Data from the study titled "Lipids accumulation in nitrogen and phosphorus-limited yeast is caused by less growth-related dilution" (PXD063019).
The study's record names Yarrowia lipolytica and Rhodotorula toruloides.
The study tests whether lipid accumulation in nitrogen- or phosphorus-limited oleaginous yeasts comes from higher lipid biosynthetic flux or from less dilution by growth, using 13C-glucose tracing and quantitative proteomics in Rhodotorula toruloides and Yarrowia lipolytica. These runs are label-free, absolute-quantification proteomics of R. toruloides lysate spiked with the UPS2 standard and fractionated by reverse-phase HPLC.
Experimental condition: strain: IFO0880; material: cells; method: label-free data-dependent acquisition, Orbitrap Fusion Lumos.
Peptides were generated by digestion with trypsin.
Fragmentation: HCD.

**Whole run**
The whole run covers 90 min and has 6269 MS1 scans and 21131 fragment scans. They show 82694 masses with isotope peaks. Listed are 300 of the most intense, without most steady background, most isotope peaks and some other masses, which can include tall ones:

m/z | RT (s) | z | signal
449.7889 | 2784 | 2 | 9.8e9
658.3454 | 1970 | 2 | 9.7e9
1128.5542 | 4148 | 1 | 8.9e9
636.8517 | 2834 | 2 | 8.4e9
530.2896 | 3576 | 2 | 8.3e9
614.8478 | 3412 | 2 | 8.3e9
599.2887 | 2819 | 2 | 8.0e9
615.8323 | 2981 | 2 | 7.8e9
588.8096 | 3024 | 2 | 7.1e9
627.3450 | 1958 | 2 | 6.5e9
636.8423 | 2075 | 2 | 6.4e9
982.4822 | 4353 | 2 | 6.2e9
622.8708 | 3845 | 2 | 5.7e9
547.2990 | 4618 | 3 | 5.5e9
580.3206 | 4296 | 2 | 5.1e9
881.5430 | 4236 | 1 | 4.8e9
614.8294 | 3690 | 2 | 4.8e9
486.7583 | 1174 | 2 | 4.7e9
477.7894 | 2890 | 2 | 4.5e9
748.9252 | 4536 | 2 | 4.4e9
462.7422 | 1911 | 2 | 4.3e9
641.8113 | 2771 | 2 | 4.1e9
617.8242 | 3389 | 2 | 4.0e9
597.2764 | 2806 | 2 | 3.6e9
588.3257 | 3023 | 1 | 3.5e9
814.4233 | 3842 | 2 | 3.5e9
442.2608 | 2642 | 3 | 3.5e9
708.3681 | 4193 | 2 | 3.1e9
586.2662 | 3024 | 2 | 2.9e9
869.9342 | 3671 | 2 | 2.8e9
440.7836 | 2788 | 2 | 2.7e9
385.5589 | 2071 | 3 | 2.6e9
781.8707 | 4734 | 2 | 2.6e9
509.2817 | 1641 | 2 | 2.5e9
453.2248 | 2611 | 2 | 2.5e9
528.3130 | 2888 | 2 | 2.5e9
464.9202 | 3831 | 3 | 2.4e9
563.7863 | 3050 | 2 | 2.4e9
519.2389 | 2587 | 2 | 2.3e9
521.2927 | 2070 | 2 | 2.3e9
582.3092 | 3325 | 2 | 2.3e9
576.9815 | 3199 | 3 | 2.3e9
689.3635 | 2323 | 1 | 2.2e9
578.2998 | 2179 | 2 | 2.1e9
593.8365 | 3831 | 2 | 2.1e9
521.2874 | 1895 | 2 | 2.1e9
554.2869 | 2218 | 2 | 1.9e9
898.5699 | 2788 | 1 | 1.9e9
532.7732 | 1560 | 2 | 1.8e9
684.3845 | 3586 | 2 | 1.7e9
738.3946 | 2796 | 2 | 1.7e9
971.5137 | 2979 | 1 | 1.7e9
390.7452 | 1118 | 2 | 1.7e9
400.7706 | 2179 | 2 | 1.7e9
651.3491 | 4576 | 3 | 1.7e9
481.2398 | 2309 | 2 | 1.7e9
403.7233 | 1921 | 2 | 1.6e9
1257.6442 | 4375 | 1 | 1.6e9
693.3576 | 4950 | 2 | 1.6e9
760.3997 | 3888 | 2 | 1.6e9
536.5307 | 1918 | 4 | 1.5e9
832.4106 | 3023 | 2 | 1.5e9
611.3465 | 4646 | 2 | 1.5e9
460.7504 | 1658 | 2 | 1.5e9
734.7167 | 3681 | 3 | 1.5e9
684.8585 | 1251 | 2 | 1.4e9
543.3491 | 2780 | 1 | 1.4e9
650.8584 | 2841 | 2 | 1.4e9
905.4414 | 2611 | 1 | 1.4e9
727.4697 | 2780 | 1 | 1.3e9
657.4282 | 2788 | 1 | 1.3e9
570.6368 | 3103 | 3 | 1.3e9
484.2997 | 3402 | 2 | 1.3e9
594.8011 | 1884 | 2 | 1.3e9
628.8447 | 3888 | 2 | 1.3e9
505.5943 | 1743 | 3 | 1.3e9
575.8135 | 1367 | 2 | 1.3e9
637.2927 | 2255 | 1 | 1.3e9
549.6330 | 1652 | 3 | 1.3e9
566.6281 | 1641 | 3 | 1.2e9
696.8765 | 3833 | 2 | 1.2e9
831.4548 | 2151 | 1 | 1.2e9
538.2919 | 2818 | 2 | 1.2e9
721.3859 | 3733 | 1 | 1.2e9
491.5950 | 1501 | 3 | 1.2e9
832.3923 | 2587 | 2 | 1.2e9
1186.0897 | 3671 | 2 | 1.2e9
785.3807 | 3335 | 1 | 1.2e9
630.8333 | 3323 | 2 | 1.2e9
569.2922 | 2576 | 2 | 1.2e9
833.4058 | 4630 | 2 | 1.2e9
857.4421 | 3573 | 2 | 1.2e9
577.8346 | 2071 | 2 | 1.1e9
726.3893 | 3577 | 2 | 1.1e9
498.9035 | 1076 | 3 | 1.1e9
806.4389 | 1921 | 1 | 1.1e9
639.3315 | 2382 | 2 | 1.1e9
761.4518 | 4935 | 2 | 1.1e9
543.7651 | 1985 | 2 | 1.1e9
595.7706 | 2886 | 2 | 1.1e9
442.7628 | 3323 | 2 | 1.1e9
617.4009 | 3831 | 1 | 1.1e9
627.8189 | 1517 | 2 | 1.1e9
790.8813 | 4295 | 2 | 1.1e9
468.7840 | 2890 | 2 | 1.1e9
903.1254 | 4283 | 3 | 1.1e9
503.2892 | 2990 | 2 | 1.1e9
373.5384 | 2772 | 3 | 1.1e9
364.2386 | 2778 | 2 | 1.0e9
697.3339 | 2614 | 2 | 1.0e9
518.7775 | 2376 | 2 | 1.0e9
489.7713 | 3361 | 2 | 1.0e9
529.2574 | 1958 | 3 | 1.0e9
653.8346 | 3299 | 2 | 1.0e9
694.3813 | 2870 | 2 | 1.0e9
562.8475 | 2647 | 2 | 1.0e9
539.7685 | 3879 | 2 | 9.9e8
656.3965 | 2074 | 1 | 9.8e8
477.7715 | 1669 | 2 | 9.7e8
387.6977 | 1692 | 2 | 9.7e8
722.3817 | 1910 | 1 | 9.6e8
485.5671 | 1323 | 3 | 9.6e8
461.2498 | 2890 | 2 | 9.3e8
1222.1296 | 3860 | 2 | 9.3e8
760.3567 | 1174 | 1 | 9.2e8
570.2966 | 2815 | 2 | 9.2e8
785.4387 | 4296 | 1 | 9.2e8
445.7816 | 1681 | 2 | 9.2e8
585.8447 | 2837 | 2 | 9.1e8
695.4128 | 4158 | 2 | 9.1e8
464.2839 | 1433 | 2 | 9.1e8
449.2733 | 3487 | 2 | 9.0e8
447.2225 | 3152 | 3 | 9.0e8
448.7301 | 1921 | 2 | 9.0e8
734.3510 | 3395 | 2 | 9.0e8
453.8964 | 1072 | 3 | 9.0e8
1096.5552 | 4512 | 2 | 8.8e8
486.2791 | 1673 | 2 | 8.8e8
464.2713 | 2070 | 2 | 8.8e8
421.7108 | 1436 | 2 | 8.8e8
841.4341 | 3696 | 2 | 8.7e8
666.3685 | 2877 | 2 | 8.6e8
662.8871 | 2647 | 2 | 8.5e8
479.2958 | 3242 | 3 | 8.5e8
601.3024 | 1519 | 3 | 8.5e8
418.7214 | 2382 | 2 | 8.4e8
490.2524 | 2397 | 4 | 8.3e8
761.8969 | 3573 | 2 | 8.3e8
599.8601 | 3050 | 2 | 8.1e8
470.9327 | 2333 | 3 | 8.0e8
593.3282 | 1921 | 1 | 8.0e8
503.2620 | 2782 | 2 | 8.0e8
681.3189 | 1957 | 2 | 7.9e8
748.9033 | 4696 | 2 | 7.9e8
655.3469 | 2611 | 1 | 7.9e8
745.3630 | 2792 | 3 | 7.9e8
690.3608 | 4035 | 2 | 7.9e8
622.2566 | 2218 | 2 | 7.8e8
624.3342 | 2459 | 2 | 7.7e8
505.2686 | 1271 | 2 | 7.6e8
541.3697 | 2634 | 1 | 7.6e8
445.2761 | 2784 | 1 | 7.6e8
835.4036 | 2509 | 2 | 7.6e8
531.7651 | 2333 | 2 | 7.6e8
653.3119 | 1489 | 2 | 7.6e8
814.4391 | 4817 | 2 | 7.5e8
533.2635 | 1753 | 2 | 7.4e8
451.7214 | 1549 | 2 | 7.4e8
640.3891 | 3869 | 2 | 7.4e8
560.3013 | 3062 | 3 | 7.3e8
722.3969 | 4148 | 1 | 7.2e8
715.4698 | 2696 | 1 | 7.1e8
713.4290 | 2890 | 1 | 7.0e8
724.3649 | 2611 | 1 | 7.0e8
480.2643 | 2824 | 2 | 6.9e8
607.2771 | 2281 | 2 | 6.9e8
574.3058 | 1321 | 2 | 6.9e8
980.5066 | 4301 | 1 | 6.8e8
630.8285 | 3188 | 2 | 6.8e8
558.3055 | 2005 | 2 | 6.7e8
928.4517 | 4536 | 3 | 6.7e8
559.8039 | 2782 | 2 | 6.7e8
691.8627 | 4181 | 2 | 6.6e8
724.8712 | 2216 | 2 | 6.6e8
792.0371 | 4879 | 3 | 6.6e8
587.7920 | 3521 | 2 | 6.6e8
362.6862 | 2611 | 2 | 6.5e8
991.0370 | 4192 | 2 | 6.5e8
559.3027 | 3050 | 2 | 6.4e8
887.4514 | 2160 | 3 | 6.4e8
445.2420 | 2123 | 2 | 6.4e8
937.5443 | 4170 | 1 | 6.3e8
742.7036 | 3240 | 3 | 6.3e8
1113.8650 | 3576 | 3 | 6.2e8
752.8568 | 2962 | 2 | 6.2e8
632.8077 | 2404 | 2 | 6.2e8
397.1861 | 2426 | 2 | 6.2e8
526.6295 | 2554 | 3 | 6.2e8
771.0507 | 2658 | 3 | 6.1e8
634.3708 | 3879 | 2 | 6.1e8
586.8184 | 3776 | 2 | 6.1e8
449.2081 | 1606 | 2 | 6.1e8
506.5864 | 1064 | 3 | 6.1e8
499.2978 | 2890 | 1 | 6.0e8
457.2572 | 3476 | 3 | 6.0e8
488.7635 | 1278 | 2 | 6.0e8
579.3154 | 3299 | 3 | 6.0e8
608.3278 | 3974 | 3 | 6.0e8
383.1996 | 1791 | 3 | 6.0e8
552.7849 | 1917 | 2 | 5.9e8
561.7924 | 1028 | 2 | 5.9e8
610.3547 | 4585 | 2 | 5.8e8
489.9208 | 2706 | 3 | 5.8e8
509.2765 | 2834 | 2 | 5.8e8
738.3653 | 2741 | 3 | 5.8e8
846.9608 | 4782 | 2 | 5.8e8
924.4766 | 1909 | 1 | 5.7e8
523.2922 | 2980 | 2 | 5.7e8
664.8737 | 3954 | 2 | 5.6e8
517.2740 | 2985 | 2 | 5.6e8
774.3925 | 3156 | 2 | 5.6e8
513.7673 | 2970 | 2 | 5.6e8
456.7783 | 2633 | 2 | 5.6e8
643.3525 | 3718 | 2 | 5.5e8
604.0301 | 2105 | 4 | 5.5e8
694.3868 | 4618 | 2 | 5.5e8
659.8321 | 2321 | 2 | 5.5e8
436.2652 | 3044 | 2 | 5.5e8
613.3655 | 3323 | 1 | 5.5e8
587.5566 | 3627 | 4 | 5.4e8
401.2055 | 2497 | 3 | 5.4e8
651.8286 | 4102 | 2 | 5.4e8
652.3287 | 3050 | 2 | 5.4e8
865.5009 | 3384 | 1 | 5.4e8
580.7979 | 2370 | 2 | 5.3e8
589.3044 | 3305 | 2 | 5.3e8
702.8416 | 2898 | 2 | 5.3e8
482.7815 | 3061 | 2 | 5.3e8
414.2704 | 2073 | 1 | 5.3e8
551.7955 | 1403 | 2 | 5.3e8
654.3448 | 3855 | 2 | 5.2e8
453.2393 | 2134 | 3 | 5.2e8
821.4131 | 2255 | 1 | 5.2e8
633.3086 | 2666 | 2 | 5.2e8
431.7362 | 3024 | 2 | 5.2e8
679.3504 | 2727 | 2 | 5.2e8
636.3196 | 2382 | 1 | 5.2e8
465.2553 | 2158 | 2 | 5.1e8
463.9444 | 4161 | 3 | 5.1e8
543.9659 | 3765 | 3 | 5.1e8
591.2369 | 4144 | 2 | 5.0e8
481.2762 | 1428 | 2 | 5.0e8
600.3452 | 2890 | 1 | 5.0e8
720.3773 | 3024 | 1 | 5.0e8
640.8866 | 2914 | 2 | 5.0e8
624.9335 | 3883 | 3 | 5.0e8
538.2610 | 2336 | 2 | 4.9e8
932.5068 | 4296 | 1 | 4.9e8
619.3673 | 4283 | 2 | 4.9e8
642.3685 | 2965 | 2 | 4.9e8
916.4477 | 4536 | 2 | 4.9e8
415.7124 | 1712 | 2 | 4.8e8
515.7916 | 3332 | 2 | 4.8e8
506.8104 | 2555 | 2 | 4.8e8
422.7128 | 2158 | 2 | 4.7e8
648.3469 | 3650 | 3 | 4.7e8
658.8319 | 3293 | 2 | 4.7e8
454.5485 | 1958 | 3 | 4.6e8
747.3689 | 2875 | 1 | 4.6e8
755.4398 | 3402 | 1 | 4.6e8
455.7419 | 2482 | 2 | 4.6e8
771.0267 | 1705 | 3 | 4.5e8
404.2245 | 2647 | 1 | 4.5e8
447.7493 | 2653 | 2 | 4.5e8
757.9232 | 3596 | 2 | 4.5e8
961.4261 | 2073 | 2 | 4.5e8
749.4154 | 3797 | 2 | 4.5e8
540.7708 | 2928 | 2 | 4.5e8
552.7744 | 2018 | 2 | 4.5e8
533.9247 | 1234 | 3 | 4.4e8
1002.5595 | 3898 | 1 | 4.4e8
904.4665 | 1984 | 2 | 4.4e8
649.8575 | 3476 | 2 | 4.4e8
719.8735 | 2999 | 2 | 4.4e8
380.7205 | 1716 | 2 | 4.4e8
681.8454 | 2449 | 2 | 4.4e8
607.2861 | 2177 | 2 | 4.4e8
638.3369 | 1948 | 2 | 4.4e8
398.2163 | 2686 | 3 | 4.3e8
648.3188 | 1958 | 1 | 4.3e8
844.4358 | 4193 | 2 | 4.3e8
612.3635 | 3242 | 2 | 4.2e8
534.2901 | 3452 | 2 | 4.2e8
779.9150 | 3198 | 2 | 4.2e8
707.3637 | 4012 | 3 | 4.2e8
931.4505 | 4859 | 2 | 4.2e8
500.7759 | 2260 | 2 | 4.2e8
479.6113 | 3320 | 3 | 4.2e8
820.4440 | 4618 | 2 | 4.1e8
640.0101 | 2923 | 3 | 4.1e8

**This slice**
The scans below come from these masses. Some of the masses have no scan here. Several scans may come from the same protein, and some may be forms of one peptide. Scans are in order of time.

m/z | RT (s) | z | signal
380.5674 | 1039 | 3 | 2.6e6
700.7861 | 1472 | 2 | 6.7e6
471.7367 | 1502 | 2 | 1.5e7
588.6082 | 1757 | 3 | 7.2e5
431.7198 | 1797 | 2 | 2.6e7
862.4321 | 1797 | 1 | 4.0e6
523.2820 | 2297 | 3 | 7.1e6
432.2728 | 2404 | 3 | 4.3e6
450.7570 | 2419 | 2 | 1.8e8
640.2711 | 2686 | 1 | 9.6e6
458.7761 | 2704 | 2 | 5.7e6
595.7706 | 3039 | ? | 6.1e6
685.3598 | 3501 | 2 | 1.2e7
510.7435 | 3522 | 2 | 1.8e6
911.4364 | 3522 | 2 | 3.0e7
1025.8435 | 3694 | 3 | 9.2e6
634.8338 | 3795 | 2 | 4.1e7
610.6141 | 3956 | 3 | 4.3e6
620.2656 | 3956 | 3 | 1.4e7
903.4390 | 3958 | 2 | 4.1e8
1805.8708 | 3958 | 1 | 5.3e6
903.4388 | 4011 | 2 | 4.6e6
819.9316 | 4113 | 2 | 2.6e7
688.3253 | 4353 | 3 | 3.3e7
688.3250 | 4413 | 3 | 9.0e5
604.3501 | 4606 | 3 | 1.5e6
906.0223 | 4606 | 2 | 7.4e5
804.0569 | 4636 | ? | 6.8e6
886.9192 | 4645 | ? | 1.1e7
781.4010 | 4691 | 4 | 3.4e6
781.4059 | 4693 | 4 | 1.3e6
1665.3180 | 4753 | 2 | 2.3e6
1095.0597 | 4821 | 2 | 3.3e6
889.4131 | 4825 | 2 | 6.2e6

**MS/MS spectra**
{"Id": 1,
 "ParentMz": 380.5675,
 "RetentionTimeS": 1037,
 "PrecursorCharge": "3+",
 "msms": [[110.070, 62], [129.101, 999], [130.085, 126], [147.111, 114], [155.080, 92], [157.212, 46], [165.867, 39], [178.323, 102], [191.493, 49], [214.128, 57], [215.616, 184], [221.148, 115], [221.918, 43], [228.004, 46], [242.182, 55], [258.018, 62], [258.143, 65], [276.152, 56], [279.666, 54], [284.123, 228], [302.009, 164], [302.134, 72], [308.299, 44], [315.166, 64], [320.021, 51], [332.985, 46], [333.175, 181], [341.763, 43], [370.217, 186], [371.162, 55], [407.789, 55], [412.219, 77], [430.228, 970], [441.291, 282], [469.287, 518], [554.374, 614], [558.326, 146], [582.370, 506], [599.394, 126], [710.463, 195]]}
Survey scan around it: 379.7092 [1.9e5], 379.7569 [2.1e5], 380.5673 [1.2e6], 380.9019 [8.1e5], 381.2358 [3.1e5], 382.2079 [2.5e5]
Peak annotations:
129.10  y1-H2O
130.09  y1-NH3
147.11  y1
155.08  internal-PG
214.13  b2
215.62  y4(2+)
258.14  y2-H2O
276.15  y2
279.67  y5(2+)
284.12  internal-PGE
315.17  y3-H2O
333.18  y3
370.22  b4
412.22  y4-H2O
430.23  y4
441.29  a5
469.29  b5
554.37  a6
558.33  y5
582.37  b6
710.46  b7
Candidate sequences: {"GRVGVLKPGEK": "firm"}

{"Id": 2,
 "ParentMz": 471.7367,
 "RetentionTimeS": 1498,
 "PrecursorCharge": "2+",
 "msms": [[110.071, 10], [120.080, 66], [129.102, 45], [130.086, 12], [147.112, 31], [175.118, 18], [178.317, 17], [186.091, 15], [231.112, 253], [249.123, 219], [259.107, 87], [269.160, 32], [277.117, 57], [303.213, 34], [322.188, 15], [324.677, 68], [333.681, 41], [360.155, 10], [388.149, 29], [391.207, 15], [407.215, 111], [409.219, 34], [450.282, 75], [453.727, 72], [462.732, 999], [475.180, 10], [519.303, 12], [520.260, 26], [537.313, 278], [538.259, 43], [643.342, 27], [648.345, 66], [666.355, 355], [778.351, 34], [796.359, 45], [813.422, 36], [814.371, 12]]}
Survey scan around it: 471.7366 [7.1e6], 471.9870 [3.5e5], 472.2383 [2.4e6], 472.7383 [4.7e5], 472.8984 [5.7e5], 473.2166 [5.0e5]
Peak annotations:
120.08  immonium F
129.10  y1-H2O
130.09  y1-NH3
147.11  y1
249.12  a2
259.11  b2-H2O
269.16  y4(2+)
277.12  b2
303.21  y2
324.68  y5-H2O(2+)
333.68  y5(2+)
388.15  b3-H2O
391.21  internal-SFR
407.22  y6(2+)
450.28  y3
462.73  p-H2O(2+)
475.18  b4-H2O
519.30  y4-H2O
537.31  y4
648.35  y5-H2O
666.36  y5
778.35  b6-H2O
796.36  b6
813.42  y6
Candidate sequences: {"EFESFRK": "good"}

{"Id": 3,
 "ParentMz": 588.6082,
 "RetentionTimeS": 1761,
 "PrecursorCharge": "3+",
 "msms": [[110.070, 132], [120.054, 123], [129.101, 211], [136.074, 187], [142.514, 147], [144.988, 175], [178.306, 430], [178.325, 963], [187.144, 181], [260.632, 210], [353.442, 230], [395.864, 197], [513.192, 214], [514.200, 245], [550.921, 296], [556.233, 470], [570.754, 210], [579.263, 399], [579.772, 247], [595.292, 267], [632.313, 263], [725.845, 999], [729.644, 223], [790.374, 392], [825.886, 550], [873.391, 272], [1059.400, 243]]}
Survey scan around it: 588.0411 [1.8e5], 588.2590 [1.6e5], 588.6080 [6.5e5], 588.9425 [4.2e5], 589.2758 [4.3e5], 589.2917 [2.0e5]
Peak annotations: no assignments
Candidate sequences: none found

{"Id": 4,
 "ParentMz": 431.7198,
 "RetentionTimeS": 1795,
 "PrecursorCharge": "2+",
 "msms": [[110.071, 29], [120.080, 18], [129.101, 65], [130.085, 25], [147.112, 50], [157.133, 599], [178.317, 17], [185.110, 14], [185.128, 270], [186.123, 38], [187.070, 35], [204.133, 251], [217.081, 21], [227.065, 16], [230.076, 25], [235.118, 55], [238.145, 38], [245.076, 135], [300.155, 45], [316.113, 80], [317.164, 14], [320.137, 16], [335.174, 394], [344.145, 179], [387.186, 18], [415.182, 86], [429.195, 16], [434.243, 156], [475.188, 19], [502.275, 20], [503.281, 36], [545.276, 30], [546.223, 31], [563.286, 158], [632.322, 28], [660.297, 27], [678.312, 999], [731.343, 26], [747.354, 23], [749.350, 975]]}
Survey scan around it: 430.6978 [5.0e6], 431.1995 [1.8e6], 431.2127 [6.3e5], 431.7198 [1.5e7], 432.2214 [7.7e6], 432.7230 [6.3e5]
Peak annotations:
129.10  y1-H2O
130.09  y1-NH3
147.11  y1
157.13  a2
185.13  b2
186.12  y2-H2O
187.07  internal-AD
204.13  y2
217.08  internal-DE-CO
227.07  internal-DE-H2O
245.08  internal-DE
300.16  b3
316.11  internal-ADE
317.16  y3-H2O
335.17  y3
344.15  internal-DEV
415.18  internal-ADEV
429.20  b4
434.24  y4
475.19  internal-DEVM
545.28  y5-H2O
563.29  y5
660.30  y6-H2O
678.31  y6
731.34  y7-H2O
749.35  y7
Candidate sequences: {"LADEVMGK": "firm"}

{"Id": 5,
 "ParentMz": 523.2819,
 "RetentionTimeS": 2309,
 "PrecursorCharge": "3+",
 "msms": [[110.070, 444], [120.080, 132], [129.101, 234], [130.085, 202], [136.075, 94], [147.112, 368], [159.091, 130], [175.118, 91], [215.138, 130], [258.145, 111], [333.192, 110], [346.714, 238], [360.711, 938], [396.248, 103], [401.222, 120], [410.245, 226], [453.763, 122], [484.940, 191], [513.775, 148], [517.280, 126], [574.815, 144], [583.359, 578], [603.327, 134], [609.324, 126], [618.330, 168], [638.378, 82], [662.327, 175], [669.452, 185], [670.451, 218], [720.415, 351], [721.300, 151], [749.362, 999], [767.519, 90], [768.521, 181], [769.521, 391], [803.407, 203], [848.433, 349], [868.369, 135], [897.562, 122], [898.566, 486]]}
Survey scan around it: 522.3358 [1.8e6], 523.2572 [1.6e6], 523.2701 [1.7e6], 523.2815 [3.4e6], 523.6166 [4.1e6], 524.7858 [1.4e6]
Peak annotations:
110.07  immonium H
129.10  y1-H2O
130.09  y1-NH3
147.11  y1
159.09  immonium W
333.19  y2
360.71  b6(2+)
410.25  b7(2+)
453.76  b8(2+)
484.94  y13(3+)
517.28  p-H2O(3+)
574.82  b11(2+)
583.36  b5
609.32  b12-H2O(2+)
618.33  b12(2+)
662.33  y6
720.42  b6
749.36  y7
848.43  y8
Candidate sequences: {"DRVVLHVSGGQSWK": "firm"}

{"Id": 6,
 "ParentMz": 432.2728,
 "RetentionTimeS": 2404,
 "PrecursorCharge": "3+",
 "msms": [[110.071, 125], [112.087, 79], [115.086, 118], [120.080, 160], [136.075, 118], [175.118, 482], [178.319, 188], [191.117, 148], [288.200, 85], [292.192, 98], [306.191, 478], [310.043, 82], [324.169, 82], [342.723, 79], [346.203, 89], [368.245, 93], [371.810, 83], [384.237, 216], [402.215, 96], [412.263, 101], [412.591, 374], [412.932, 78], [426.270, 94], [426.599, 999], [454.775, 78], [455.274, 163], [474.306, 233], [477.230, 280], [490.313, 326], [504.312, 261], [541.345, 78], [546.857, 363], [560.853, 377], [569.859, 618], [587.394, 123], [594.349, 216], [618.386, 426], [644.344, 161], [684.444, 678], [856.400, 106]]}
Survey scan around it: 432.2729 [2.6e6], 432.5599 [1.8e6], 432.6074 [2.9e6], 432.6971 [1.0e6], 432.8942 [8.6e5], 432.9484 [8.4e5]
Peak annotations:
112.09  immonium R-NH3
175.12  y1
288.20  y2
306.19  b6(2+)
342.72  y6(2+)
346.20  b7-NH3(2+)
384.24  b4
412.26  y7-NH3(2+)
426.27  p-H2O(3+)
426.60  p-NH3(3+)
454.78  b9(2+)
455.27  b5
474.31  y4
504.31  b10(2+)
541.35  y10(2+)
560.85  b11(2+)
569.86  y11(2+)
587.39  y5
594.35  b6-NH3
684.44  y6
Candidate sequences: {"RGGLARPLSVLR": "firm"}

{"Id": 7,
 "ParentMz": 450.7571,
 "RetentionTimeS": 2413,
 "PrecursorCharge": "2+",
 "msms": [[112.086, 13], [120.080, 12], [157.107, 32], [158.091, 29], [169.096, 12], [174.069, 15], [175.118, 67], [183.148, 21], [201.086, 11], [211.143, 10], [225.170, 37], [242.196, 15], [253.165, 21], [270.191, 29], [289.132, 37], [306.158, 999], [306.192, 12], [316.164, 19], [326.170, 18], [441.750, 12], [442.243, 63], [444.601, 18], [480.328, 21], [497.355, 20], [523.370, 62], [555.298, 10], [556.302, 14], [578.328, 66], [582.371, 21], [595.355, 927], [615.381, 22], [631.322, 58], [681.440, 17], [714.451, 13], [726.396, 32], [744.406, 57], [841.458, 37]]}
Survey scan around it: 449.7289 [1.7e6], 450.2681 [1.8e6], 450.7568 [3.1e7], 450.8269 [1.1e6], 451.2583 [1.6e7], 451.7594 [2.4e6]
Peak annotations:
112.09  immonium R-NH3
157.11  y1-H2O
158.09  y1-NH3
175.12  y1
183.15  internal-LP-CO
211.14  internal-LP
242.20  a2
253.17  b2-NH3
270.19  b2
289.13  y2-NH3
306.16  y2
316.16  y5(2+)
326.17  internal-PLD
441.75  p-H2O(2+)
442.24  p-NH3(2+)
480.33  b4
578.33  b5-NH3
595.36  b5
631.32  y5
726.40  b6
744.41  y6
Candidate sequences: {"RLPLDMR": "good"}

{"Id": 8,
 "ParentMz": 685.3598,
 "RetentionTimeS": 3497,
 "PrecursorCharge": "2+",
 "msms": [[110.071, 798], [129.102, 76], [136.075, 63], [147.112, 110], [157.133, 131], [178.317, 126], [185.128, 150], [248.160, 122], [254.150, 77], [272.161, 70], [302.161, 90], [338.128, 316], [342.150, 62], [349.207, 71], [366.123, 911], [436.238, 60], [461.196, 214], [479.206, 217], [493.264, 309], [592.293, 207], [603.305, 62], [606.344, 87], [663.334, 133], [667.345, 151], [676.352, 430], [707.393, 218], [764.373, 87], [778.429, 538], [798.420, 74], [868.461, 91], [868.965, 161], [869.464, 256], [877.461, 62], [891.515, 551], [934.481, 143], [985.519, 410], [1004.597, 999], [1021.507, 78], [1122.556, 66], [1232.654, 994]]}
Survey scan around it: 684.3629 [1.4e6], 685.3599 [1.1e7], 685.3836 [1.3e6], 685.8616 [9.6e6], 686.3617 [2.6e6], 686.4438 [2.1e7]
Peak annotations:
110.07  immonium H
129.10  y1-H2O
147.11  y1
157.13  internal-IA-CO
185.13  internal-IA
248.16  y2
254.15  internal-TLG-H2O
272.16  internal-TLG
338.13  a2
342.15  internal-C(nem)L
349.21  y3
366.12  b2
436.24  y4
461.20  b3-H2O
479.21  b3
493.26  y5
592.29  b4
603.31  b11-H2O(2+)
606.34  y6
663.33  b5
676.35  p-H2O(2+)
707.39  y7
764.37  b6
778.43  y8
877.46  b7
891.52  y9
934.48  b8
1004.60  y10
1021.51  b9
1122.56  b10
1232.65  y11
Candidate sequences: {"HC(nem)LIATLGSTTK": "firm"}

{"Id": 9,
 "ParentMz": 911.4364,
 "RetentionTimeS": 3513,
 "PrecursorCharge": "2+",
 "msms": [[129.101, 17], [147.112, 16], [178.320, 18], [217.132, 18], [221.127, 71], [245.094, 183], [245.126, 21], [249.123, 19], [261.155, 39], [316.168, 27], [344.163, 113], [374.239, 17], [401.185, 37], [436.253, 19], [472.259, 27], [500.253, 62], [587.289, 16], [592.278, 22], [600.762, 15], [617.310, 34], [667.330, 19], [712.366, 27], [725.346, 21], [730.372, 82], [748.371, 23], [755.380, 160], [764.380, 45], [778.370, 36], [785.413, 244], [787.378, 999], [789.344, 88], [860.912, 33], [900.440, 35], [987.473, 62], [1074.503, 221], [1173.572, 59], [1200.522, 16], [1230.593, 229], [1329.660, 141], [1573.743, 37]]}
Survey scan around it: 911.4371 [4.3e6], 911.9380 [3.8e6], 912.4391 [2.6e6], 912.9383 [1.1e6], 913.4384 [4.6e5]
Peak annotations:
129.10  y1-H2O
147.11  y1
217.13  internal-FP-CO
221.13  a2
245.09  internal-PM(ox)
245.13  internal-FP
249.12  b2
261.16  y2
344.16  internal-PM(ox)V
374.24  y3
401.19  internal-PM(ox)VG
500.25  internal-PM(ox)VGV
587.29  y11(2+)
592.28  b5
748.37  b7
755.38  y15-CH4SO(2+)
778.37  y15-H2O(2+)
785.41  y7
787.38  y15(2+)
860.91  y16(2+)
900.44  y8
987.47  y9
1074.50  y10
1173.57  y11
1230.59  y12
1329.66  y13
1573.74  y15
Candidate sequences: {"TFPM(ox)VGVSSDPANELNK": "firm"}

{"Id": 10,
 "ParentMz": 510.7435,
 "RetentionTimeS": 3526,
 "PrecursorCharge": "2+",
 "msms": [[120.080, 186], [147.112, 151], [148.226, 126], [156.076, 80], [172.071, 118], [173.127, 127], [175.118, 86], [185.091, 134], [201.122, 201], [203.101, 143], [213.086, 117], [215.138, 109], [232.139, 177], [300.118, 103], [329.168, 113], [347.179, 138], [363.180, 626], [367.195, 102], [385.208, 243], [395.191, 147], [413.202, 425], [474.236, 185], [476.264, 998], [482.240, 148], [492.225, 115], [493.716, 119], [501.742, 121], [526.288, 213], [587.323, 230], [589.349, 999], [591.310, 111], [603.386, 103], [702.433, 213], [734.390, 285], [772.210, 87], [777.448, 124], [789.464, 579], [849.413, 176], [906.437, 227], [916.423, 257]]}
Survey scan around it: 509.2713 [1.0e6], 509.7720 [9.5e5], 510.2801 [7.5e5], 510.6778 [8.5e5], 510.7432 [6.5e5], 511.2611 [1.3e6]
Peak annotations:
120.08  immonium F
147.11  y1
172.07  b2
474.24  y3
501.74  p-H2O(2+)
587.32  y4
734.39  y5
849.41  y6
906.44  y7
Candidate sequences: {"NGDFLC(nem)VK": "firm"}

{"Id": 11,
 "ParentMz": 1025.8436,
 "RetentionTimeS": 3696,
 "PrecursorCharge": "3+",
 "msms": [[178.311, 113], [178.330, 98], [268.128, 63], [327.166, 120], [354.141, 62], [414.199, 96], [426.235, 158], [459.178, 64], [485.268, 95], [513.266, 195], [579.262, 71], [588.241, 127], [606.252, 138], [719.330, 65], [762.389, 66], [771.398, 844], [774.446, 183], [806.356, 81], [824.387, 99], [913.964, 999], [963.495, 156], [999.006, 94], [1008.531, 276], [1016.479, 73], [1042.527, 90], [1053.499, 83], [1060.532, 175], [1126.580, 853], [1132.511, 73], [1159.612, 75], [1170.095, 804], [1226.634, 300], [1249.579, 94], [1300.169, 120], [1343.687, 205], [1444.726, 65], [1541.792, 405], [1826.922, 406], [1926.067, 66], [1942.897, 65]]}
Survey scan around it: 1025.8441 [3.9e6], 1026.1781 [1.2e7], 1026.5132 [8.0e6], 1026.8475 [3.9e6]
Peak annotations:
327.17  internal-PASA
426.24  internal-PASAV
459.18  b6-H2O
606.25  b7-H2O
719.33  b8-H2O
762.39  y16-H2O(2+)
771.40  y16(2+)
774.45  y7
824.39  b9
913.96  y19(2+)
963.50  y20(2+)
999.01  y21(2+)
1042.53  y22(2+)
1060.53  y11
1126.58  y24(2+)
1159.61  y12
1170.10  y25(2+)
1226.63  y26(2+)
1300.17  y27(2+)
1343.69  y28(2+)
1444.73  y15
1541.79  y16
1826.92  y19
Candidate sequences: {"SASGSSFISPASAVPSTPPTSVGGGDGLAETRK": "good"}

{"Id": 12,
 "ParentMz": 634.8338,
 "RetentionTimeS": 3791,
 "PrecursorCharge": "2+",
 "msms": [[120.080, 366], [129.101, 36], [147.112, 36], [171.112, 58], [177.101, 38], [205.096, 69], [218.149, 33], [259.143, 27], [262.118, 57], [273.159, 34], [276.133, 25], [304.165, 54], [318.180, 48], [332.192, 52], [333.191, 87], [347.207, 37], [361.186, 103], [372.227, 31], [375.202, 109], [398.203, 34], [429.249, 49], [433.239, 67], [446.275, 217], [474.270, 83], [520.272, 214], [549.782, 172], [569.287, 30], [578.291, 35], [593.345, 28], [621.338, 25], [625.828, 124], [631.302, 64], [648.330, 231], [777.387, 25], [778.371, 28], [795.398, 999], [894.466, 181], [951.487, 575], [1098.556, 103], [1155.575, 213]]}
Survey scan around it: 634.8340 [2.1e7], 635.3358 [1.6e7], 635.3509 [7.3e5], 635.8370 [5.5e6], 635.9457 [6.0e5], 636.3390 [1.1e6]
Peak annotations:
120.08  immonium F
129.10  y1-H2O
147.11  y1
171.11  b2
177.10  internal-GF-CO
205.10  internal-GF
218.15  y2
262.12  internal-GFG
276.13  internal-FQ
304.17  internal-FGV
318.18  b3
332.19  y3
347.21  a4
361.19  internal-GFGV
375.20  b4
398.20  y7(2+)
433.24  y4
446.28  a5
474.27  b5
520.27  y5
549.78  y10(2+)
569.29  y11-H2O(2+)
578.29  y11(2+)
593.35  a6
621.34  b6
625.83  p-H2O(2+)
631.30  y6-NH3
648.33  y6
777.39  y7-H2O
778.37  y7-NH3
795.40  y7
894.47  y8
951.49  y9
1098.56  y10
1155.58  y11
Candidate sequences: {"LGFGVFQSTNAK": "firm"}

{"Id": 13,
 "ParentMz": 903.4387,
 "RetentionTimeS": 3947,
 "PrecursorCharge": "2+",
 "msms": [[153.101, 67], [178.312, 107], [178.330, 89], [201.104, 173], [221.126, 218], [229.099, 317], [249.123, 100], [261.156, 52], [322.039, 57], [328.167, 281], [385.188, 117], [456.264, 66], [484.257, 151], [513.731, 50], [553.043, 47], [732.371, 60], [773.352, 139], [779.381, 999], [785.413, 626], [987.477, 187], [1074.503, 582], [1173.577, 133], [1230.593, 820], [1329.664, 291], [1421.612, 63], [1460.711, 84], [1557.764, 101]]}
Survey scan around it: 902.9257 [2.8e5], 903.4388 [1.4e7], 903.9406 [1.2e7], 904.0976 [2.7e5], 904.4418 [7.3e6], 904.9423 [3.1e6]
Compared with scan 9, this peptide measures about 16.00 Da lighter. The peaks in common include scan 9's b2, y2, y7, y9, y10, y11, y12 and y13. Moved by the same mass, divided by the ion's charge: that scan's b7 to 732.37, y15 to 1557.76, y15(2+) to 779.38.
Peak annotations:
201.10  internal-PM-CO
221.13  a2
229.10  internal-PM
249.12  b2
261.16  y2
328.17  b3-H2O
385.19  internal-PMVG
484.26  internal-PMVGV
732.37  b7
779.38  y15(2+)
785.41  y7
987.48  y9
1074.50  y10
1173.58  y11
1230.59  y12
1329.66  y13
1460.71  y14
1557.76  y15
Candidate sequences: {"TFPMVGVSSDPANELNK": "firm"}

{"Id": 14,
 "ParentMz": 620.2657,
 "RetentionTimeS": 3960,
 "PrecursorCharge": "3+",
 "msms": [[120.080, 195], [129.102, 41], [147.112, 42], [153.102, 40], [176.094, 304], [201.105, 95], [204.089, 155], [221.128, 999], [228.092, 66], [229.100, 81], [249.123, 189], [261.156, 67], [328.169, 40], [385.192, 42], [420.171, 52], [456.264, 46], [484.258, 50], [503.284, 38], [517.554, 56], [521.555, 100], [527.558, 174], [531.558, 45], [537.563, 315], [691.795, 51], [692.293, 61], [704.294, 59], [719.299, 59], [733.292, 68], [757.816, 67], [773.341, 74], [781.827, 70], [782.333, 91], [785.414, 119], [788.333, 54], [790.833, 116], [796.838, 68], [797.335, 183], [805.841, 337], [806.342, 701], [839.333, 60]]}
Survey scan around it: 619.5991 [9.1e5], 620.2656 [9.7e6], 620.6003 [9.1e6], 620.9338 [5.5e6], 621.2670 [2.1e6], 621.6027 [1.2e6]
Peak annotations:
120.08  immonium F
129.10  y1-H2O
147.11  y1
201.11  internal-PM-CO
221.13  a2
229.10  internal-PM
249.12  b2
261.16  y2
328.17  b3-H2O
385.19  internal-PMVG
484.26  internal-PMVGV
503.28  y4
537.56  y15(3+)
691.80  y13(2+)
692.29  y13(2+) 13C
785.41  y7
796.84  y15-H2O(2+)
797.34  y15-NH3(2+)
805.84  y15(2+)
Candidate sequences: {"TFPMVGVSSDPANELNK + an iron(III) ion in place of three protons (+52.911 Da) (site open)": "tentative"}

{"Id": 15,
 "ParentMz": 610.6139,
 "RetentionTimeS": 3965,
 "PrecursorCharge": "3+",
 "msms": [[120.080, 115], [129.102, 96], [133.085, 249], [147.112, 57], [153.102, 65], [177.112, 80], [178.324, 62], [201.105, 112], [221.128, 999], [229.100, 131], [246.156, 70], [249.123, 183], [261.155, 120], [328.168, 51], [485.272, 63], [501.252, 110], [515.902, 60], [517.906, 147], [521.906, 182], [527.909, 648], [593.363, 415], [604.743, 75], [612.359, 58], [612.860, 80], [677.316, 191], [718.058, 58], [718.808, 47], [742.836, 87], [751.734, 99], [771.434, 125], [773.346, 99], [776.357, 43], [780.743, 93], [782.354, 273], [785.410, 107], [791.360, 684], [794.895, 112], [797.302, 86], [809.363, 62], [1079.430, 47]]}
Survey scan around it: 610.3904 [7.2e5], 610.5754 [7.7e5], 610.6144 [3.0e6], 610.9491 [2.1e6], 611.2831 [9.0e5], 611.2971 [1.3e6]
Peak annotations:
120.08  immonium F
129.10  y1-H2O
147.11  y1
201.11  internal-PM-CO
221.13  a2
229.10  internal-PM
249.12  b2
261.16  y2
328.17  b3-H2O
527.91  y15(3+)
677.32  y13(2+)
742.84  y14(2+)
782.35  y15-H2O(2+)
791.36  y15(2+)
809.36  y7
Candidate sequences: {"TFPMVGVSSDPANELNK with an aluminium ion in place of three protons (+23.958 Da) (unlocalised)": "tentative"}

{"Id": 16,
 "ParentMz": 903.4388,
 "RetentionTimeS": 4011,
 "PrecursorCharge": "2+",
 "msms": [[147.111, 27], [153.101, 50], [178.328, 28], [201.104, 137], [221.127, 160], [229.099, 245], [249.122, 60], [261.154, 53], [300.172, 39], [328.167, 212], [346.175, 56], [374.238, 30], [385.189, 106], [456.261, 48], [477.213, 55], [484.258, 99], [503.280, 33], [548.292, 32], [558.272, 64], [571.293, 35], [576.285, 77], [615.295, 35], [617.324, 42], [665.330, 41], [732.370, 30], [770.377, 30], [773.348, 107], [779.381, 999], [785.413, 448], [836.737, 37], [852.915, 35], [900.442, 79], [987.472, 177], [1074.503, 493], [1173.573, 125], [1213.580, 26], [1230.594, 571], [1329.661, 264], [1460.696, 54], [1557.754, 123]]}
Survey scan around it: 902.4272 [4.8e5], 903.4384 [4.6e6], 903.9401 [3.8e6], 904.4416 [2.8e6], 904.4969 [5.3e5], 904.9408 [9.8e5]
The same precursor as scan 13. Recurring here: that scan's y9, y10, y11, y12, y13, y14, y15 and y15(2+).
Peak annotations:
147.11  y1
201.10  internal-PM-CO
221.13  a2
229.10  internal-PM
249.12  b2
261.15  y2
328.17  b3-H2O
346.18  b3
374.24  y3
385.19  internal-PMVG
477.21  b4
484.26  internal-PMVGV
503.28  y4
548.29  a5
558.27  b5-H2O
571.29  internal-PMVGVS
576.29  b5
615.30  b6-H2O
617.32  y5
665.33  y13(2+)
732.37  b7
770.38  y15-H2O(2+)
779.38  y15(2+)
785.41  y7
852.92  y16(2+)
900.44  y8
987.47  y9
1074.50  y10
1173.57  y11
1230.59  y12
1329.66  y13
1460.70  y14
1557.75  y15
Candidate sequences: {"TFPMVGVSSDPANELNK": "firm"}

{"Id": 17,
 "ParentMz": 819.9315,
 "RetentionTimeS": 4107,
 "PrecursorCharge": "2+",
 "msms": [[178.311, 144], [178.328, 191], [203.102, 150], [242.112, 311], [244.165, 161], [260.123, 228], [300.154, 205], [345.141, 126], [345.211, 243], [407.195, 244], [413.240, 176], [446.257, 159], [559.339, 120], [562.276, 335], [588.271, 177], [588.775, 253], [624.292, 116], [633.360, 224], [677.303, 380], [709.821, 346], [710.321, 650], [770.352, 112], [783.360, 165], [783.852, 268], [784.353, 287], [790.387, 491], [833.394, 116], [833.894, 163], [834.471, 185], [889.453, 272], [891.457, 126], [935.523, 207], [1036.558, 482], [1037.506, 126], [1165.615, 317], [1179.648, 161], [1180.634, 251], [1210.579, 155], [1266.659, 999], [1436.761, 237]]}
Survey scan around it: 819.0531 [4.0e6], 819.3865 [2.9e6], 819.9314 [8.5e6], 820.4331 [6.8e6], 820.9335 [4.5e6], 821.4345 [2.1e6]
Peak annotations:
203.10  b2
242.11  b3-H2O
260.12  b3
300.15  internal-IGE
413.24  internal-IGEL
446.26  y4
559.34  y5
834.47  y7
935.52  y8
1036.56  y9
1165.62  y10
1266.66  y11
1436.76  y13
Candidate sequences: {"TTGITETTFQIGELK": "firm"}
Likely co-fragmented peptide: LTGHQTHGDLDAGDFVLDAMGQR [z=3] - y5 562.28, y6 677.30, y7 790.39, y8 889.45

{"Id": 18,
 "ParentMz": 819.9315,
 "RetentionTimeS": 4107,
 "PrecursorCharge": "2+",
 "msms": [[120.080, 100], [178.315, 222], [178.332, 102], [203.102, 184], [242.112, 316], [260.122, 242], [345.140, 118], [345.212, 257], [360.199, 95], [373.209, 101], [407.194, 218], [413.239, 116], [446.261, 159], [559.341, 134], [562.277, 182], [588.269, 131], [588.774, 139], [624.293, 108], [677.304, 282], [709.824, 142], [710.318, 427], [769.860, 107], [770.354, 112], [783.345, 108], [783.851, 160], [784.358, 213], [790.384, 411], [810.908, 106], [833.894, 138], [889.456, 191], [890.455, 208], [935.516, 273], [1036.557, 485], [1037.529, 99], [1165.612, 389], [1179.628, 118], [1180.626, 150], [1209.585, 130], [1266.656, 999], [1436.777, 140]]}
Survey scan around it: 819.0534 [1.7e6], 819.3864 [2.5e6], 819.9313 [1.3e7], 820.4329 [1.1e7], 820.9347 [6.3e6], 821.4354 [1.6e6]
Same precursor as scan 17 and at about the same time. The peaks in common include that scan's b3, y4, y5, y8, y9, y10, y11 and y13.
Peak annotations:
120.08  immonium F
203.10  b2
242.11  b3-H2O
260.12  b3
345.21  a4
373.21  b4
413.24  internal-IGEL
446.26  y4
559.34  y5
935.52  y8
1036.56  y9
1165.61  y10
1266.66  y11
1436.78  y13
Candidate sequences: {"TTGITETTFQIGELK": "firm"}
Likely co-fragmented peptide: LTGHQTHGDLDAGDFVLDAMGQR [z=3] - y3 360.20, y5 562.28, y6 677.30, y7 790.38, y8 889.46

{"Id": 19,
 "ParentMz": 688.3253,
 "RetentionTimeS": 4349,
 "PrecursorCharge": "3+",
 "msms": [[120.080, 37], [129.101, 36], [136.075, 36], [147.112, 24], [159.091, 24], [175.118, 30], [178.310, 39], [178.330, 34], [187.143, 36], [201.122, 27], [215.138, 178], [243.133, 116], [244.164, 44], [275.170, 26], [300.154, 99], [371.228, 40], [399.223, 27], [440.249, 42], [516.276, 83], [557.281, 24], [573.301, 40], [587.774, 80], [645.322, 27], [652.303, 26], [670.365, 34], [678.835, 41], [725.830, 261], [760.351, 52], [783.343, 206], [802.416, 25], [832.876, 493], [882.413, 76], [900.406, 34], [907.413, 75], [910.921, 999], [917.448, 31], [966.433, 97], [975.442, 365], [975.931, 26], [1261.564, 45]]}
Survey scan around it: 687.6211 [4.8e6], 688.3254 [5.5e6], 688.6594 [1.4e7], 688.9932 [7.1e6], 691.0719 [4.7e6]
Peak annotations:
120.08  immonium F
159.09  immonium W
175.12  y1
215.14  a2
243.13  b2
300.15  b3
371.23  a4
399.22  b4
557.28  y4-H2O
587.77  y9(2+)
725.83  y11(2+)
783.34  y12(2+)
832.88  y13(2+)
882.41  y14(2+)
900.41  y7-NH3
910.92  y15(2+)
966.43  y16-H2O(2+)
975.44  y16(2+)
Candidate sequences: {"IEGVVDFEWAPMNDRER": "firm"}

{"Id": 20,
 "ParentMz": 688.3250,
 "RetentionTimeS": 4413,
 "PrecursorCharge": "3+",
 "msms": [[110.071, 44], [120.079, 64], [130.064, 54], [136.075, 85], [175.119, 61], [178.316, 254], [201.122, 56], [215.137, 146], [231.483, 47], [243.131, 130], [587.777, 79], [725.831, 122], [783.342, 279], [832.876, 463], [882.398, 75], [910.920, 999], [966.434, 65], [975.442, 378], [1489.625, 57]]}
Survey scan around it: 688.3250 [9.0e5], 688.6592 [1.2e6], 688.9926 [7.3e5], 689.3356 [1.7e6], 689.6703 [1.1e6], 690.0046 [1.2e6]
The same precursor as scan 19. Shared peaks include scan 19's b2, y1, y9(2+), y11(2+), y12(2+), y13(2+), y15(2+) and y16(2+).
Peak annotations:
120.08  immonium F
175.12  y1
215.14  a2
243.13  b2
587.78  y9(2+)
725.83  y11(2+)
783.34  y12(2+)
832.88  y13(2+)
910.92  y15(2+)
966.43  y16-H2O(2+)
975.44  y16(2+)
Candidate sequences: {"IEGVVDFEWAPMNDRER": "firm"}

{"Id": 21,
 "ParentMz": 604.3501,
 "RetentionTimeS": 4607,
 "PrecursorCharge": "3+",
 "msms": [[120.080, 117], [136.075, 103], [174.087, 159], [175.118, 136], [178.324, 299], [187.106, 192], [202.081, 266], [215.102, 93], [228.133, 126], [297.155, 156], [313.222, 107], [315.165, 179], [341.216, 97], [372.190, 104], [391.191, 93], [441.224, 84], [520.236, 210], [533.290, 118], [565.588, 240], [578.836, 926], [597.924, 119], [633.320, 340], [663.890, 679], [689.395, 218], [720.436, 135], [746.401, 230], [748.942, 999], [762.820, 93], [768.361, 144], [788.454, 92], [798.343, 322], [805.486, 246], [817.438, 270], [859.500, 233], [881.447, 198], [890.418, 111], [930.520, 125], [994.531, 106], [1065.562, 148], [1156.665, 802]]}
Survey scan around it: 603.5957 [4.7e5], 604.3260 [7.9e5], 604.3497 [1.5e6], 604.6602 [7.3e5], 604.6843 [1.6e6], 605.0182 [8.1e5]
Peak annotations:
174.09  a2
202.08  b2
228.13  internal-GLG
297.16  b3-H2O
315.17  b3
341.22  internal-LGLG
372.19  b4
578.84  y11(2+)
663.89  y13(2+)
689.40  y6
720.44  y14(2+)
748.94  y15(2+)
788.45  y7
805.49  y16(2+)
859.50  y8
1156.67  y11
Candidate sequences: {"NSLGLGLPSIAVADSLRK": "good"}

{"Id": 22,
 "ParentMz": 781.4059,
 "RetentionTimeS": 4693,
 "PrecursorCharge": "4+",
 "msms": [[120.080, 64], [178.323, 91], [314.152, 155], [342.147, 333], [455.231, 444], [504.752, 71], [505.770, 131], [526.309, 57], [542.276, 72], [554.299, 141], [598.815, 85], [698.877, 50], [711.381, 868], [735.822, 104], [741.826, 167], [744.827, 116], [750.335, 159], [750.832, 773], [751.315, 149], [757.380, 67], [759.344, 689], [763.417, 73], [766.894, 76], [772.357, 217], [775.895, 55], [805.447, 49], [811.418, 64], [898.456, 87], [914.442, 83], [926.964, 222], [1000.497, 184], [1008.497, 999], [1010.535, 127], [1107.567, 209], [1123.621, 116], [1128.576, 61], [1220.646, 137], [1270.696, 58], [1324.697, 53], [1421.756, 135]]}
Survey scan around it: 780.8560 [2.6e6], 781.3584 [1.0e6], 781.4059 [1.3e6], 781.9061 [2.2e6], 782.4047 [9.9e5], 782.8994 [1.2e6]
Peak annotations:
120.08  immonium F
505.77  b8(2+)
526.31  b4
698.88  b12-H2O(2+)
711.38  y13(2+)
766.89  y14-H2O(2+)
775.90  y14(2+)
811.42  y15(2+)
898.46  y17(2+)
914.44  y8
926.96  y18(2+)
1000.50  y19(2+)
1010.54  b8
1123.62  b9
1128.58  y10
1270.70  b10
1324.70  y12
1421.76  y13
Candidate sequences: {"LRQQQLNELFGSSAEPPVTLHEMLGTAR": "good"}

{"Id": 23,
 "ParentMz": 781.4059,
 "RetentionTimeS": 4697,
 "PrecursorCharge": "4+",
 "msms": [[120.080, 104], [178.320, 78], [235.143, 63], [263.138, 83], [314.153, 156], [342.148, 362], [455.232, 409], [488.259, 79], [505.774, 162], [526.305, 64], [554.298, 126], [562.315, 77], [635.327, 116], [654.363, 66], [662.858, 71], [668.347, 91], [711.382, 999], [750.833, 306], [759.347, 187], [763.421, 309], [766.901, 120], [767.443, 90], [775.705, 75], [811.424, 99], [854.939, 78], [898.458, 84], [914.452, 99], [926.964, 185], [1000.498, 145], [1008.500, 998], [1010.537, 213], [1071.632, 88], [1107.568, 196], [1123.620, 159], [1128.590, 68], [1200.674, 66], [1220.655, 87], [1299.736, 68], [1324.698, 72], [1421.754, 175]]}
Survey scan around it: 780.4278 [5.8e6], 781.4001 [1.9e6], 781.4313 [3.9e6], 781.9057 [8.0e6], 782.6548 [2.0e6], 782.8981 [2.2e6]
The same precursor as scan 22 and at about the same time. Shared peaks include scan 22's y10, y12, y13, y13(2+), y15(2+), y17(2+), y18(2+) and y19(2+).
Peak annotations:
120.08  immonium F
505.77  b8(2+)
526.31  b4
562.32  b9(2+)
654.36  b5
662.86  y12(2+)
711.38  y13(2+)
766.90  y14-H2O(2+)
767.44  b6
811.42  y15(2+)
854.94  y16(2+)
898.46  y17(2+)
914.45  y8
926.96  y18(2+)
1000.50  y19(2+)
1010.54  b8
1123.62  b9
1128.59  y10
1324.70  y12
1421.75  y13
Candidate sequences: {"LRQQQLNELFGSSAEPPVTLHEMLGTAR": "good"}

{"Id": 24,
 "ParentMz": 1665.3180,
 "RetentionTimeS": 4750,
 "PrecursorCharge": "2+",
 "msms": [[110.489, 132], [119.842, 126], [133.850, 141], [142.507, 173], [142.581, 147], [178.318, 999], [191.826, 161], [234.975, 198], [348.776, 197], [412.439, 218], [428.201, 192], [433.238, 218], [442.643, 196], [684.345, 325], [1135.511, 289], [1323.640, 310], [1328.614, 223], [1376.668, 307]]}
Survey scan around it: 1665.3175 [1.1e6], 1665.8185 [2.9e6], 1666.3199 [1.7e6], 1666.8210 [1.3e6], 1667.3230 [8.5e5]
Peak annotations:
433.24  y4
684.35  b6
1135.51  y11
1323.64  y26(2+)
1376.67  y14
Candidate sequences: {"AELEQLPSNLSQSDLSQLGLASDNGESLASQK": "tentative"}

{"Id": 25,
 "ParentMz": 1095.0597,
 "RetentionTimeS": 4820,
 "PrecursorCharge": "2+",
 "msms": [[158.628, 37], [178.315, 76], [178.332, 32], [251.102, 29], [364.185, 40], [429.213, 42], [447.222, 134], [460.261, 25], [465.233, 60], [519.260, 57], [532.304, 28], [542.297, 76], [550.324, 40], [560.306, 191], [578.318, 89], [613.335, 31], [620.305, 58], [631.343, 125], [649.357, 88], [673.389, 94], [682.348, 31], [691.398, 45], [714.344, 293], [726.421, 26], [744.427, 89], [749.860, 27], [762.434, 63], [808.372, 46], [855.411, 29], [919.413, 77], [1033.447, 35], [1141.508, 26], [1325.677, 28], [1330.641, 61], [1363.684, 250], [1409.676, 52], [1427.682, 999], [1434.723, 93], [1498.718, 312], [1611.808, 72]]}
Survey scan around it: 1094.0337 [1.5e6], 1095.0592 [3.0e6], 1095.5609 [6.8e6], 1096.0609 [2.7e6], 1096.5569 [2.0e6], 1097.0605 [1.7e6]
Peak annotations:
251.10  b2
364.19  b3
447.22  b4-H2O
465.23  b4
519.26  y5
550.32  a5
560.31  b5-H2O
578.32  b5
620.31  y6
673.39  b6-H2O
682.35  y14-CH4SO(2+)
691.40  b6
714.34  y14(2+)
744.43  b7-H2O
749.86  y15(2+)
762.43  b7
919.41  y9
1033.45  y10
1330.64  y13
1363.68  y14-CH4SO
1409.68  y14-H2O
1427.68  y14
1434.72  y15-CH4SO
1498.72  y15
1611.81  y16
Candidate sequences: {"SYLTLIAPPLSNPSDTPAGM(ox)K": "firm"}

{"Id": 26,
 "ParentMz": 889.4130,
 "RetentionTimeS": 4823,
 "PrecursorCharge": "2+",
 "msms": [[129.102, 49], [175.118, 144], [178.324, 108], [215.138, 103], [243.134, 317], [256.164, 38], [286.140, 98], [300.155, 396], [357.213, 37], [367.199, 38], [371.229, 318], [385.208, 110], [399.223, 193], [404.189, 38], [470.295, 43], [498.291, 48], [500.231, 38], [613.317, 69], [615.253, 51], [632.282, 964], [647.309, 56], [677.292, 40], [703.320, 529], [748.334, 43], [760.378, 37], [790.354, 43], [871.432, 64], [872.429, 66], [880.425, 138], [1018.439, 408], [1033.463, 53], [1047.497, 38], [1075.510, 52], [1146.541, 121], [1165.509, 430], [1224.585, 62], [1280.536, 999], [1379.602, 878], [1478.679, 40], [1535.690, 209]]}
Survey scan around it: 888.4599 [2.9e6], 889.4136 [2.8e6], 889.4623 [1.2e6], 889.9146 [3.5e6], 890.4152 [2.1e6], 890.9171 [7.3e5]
Against scan 19, this peptide measures about 285.14 Da lighter. The peaks in common include scan 19's b2, b3, b4 and y1.
Peak annotations:
175.12  y1
215.14  a2
243.13  b2
256.16  internal-GVV
286.14  internal-EGV
300.16  b3
371.23  a4
385.21  internal-EGVV
399.22  b4
404.19  y3
470.30  a5
498.29  b5
613.32  b6
615.25  y5-NH3
632.28  y5
703.32  y6
1018.44  y8
1075.51  b9
1146.54  b10
1165.51  y9
1280.54  y10
1379.60  y11
1478.68  y12
1535.69  y13
Candidate sequences: {"IEGVVDFEWAPMNDR": "firm"}

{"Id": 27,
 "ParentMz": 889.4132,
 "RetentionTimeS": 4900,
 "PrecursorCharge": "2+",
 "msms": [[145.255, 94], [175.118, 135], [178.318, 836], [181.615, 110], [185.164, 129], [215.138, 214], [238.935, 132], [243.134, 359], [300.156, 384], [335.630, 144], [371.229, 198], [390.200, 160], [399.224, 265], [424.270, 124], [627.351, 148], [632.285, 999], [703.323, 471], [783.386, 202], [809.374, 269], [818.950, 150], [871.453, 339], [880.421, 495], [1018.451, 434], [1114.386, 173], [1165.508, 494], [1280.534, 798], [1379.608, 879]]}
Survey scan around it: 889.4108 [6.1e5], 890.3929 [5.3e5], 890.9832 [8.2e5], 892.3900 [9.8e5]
Same precursor as scan 26. The peaks in common include that scan's b4, y1, y5, y6, y8, y9, y10 and y11.
Peak annotations:
175.12  y1
215.14  a2
243.13  b2
300.16  b3
371.23  a4
399.22  b4
632.29  y5
703.32  y6
880.42  p-H2O(2+)
1018.45  y8
1165.51  y9
1280.53  y10
1379.61  y11
Candidate sequences: {"IEGVVDFEWAPMNDR": "firm"}

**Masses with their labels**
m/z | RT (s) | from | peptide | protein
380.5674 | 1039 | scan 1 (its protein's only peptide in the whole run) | GRVGVLKPGEK | SCP2 domain-containing protein (A0A2S9ZXK4) (rests on one peptide)
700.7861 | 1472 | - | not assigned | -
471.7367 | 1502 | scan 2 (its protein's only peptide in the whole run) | EFESFRK | BY PROTMAP: gi|342321633|gb|EGU13566.1| Nitrilase/cyanide hydratase and apolipoprotein N-acyltransferase [Rhodotorula glutinis ATCC 204091] (A0A0K3CMD6) (rests on one peptide)
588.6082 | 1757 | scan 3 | not assigned | -
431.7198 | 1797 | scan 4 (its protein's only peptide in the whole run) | LADEVMGK | DUF3752 domain-containing protein (A0A0K3CC91) (rests on one peptide)
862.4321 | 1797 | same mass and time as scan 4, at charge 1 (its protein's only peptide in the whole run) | LADEVMGK | DUF3752 domain-containing protein (A0A0K3CC91) (rests on one peptide)
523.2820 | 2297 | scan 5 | DRVVLHVSGGQSWK | Uncharacterized protein (A0A0K3CDS1)
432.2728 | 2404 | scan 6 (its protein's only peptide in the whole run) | RGGLARPLSVLR | Mitochondrial protein (A0A2T0A6D3) (rests on one peptide)
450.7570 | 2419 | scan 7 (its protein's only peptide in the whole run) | RLPLDMR | BY PROTMAP: gi|342321156|gb|EGU13091.1| putative Ribosomal protein L35 [Rhodotorula glutinis ATCC 204091] (A0A0K3CKP0) (rests on one peptide)
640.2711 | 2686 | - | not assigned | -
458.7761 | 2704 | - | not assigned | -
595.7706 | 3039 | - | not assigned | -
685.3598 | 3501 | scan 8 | HC(nem)LIATLGSTTK | PRT1
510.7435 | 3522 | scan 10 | NGDFLC(nem)VK | PRT1
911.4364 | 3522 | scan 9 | TFPM(ox)VGVSSDPANELNK | PRT1
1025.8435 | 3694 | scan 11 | SASGSSFISPASAVPSTPPTSVGGGDGLAETRK | Uncharacterized protein (A0A0K3CDS1)
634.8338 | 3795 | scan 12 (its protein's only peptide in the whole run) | LGFGVFQSTNAK | FGENESH: predicted gene_17.15 protein (A0A0K3CVH3) (rests on one peptide)
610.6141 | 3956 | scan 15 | TFPMVGVSSDPANELNK, carrying an aluminium ion in place of three protons (+23.958 Da) at an undetermined site (only a guess) | PRT1, if the peptide is right
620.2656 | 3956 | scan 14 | TFPMVGVSSDPANELNK + an iron(III) ion in place of three protons (+52.911 Da) (site open) (only a guess) | PRT1, if the peptide is right
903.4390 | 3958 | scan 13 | TFPMVGVSSDPANELNK | PRT1
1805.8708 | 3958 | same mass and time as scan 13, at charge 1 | TFPMVGVSSDPANELNK | PRT1
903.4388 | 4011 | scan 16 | TFPMVGVSSDPANELNK | PRT1
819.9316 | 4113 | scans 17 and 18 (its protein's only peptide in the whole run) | TTGITETTFQIGELK | RHTO0S06e10704g1_1 (A0A061B3D4) (rests on one peptide)
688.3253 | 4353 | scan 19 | IEGVVDFEWAPMNDRER | PRT1
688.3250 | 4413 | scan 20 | IEGVVDFEWAPMNDRER | PRT1
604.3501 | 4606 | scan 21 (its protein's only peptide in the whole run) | NSLGLGLPSIAVADSLRK | Proteophosphoglycan ppg4 (A0A0K3C593) (rests on one peptide)
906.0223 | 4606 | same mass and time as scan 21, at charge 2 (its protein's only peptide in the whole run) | NSLGLGLPSIAVADSLRK | Proteophosphoglycan ppg4 (A0A0K3C593) (rests on one peptide)
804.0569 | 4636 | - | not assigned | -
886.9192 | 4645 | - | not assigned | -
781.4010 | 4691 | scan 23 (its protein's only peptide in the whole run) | LRQQQLNELFGSSAEPPVTLHEMLGTAR | Proteophosphoglycan ppg4 (A0A0K3CAX6) (rests on one peptide)
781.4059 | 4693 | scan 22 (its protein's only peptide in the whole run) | LRQQQLNELFGSSAEPPVTLHEMLGTAR | Proteophosphoglycan ppg4 (A0A0K3CAX6) (rests on one peptide)
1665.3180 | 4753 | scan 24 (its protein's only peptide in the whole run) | AELEQLPSNLSQSDLSQLGLASDNGESLASQK (uncertain) | BY PROTMAP: gi|472585019|gb|EMS22585.1| ATP-dependent helicase STH1/SNF2 [Rhodosporidium toruloides NP11] gi|647403338|emb|CDR49466.1| RHTO0S27e00276g1_1 [Rhodosporidium toruloides] (A0A0K3CFD9), if the peptide is right (rests on one peptide)
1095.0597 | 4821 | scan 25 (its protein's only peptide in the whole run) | SYLTLIAPPLSNPSDTPAGM(ox)K | Uncharacterized protein (A0A511KES8) (rests on one peptide)
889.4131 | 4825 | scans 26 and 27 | IEGVVDFEWAPMNDR | PRT1

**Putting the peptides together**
- Scans 5 and 11: 2 peptides of Uncharacterized protein (FGENESH: predicted gene_5.106, A0A0K3CDS1). These scans cover residues 810-842 and 1407-1420 of its 1559 residues.
- Scans 8, 9, 10, 13, 16, 19, 20, 26 and 27: 5 peptides of Eukaryotic translation initiation factor 3 subunit B (PRT1, A0A0K3CEB3). These scans cover residues 277-293, 336-352, 417-424 and 535-546 of its 1033 residues. Scans 14 and 15 may belong here too.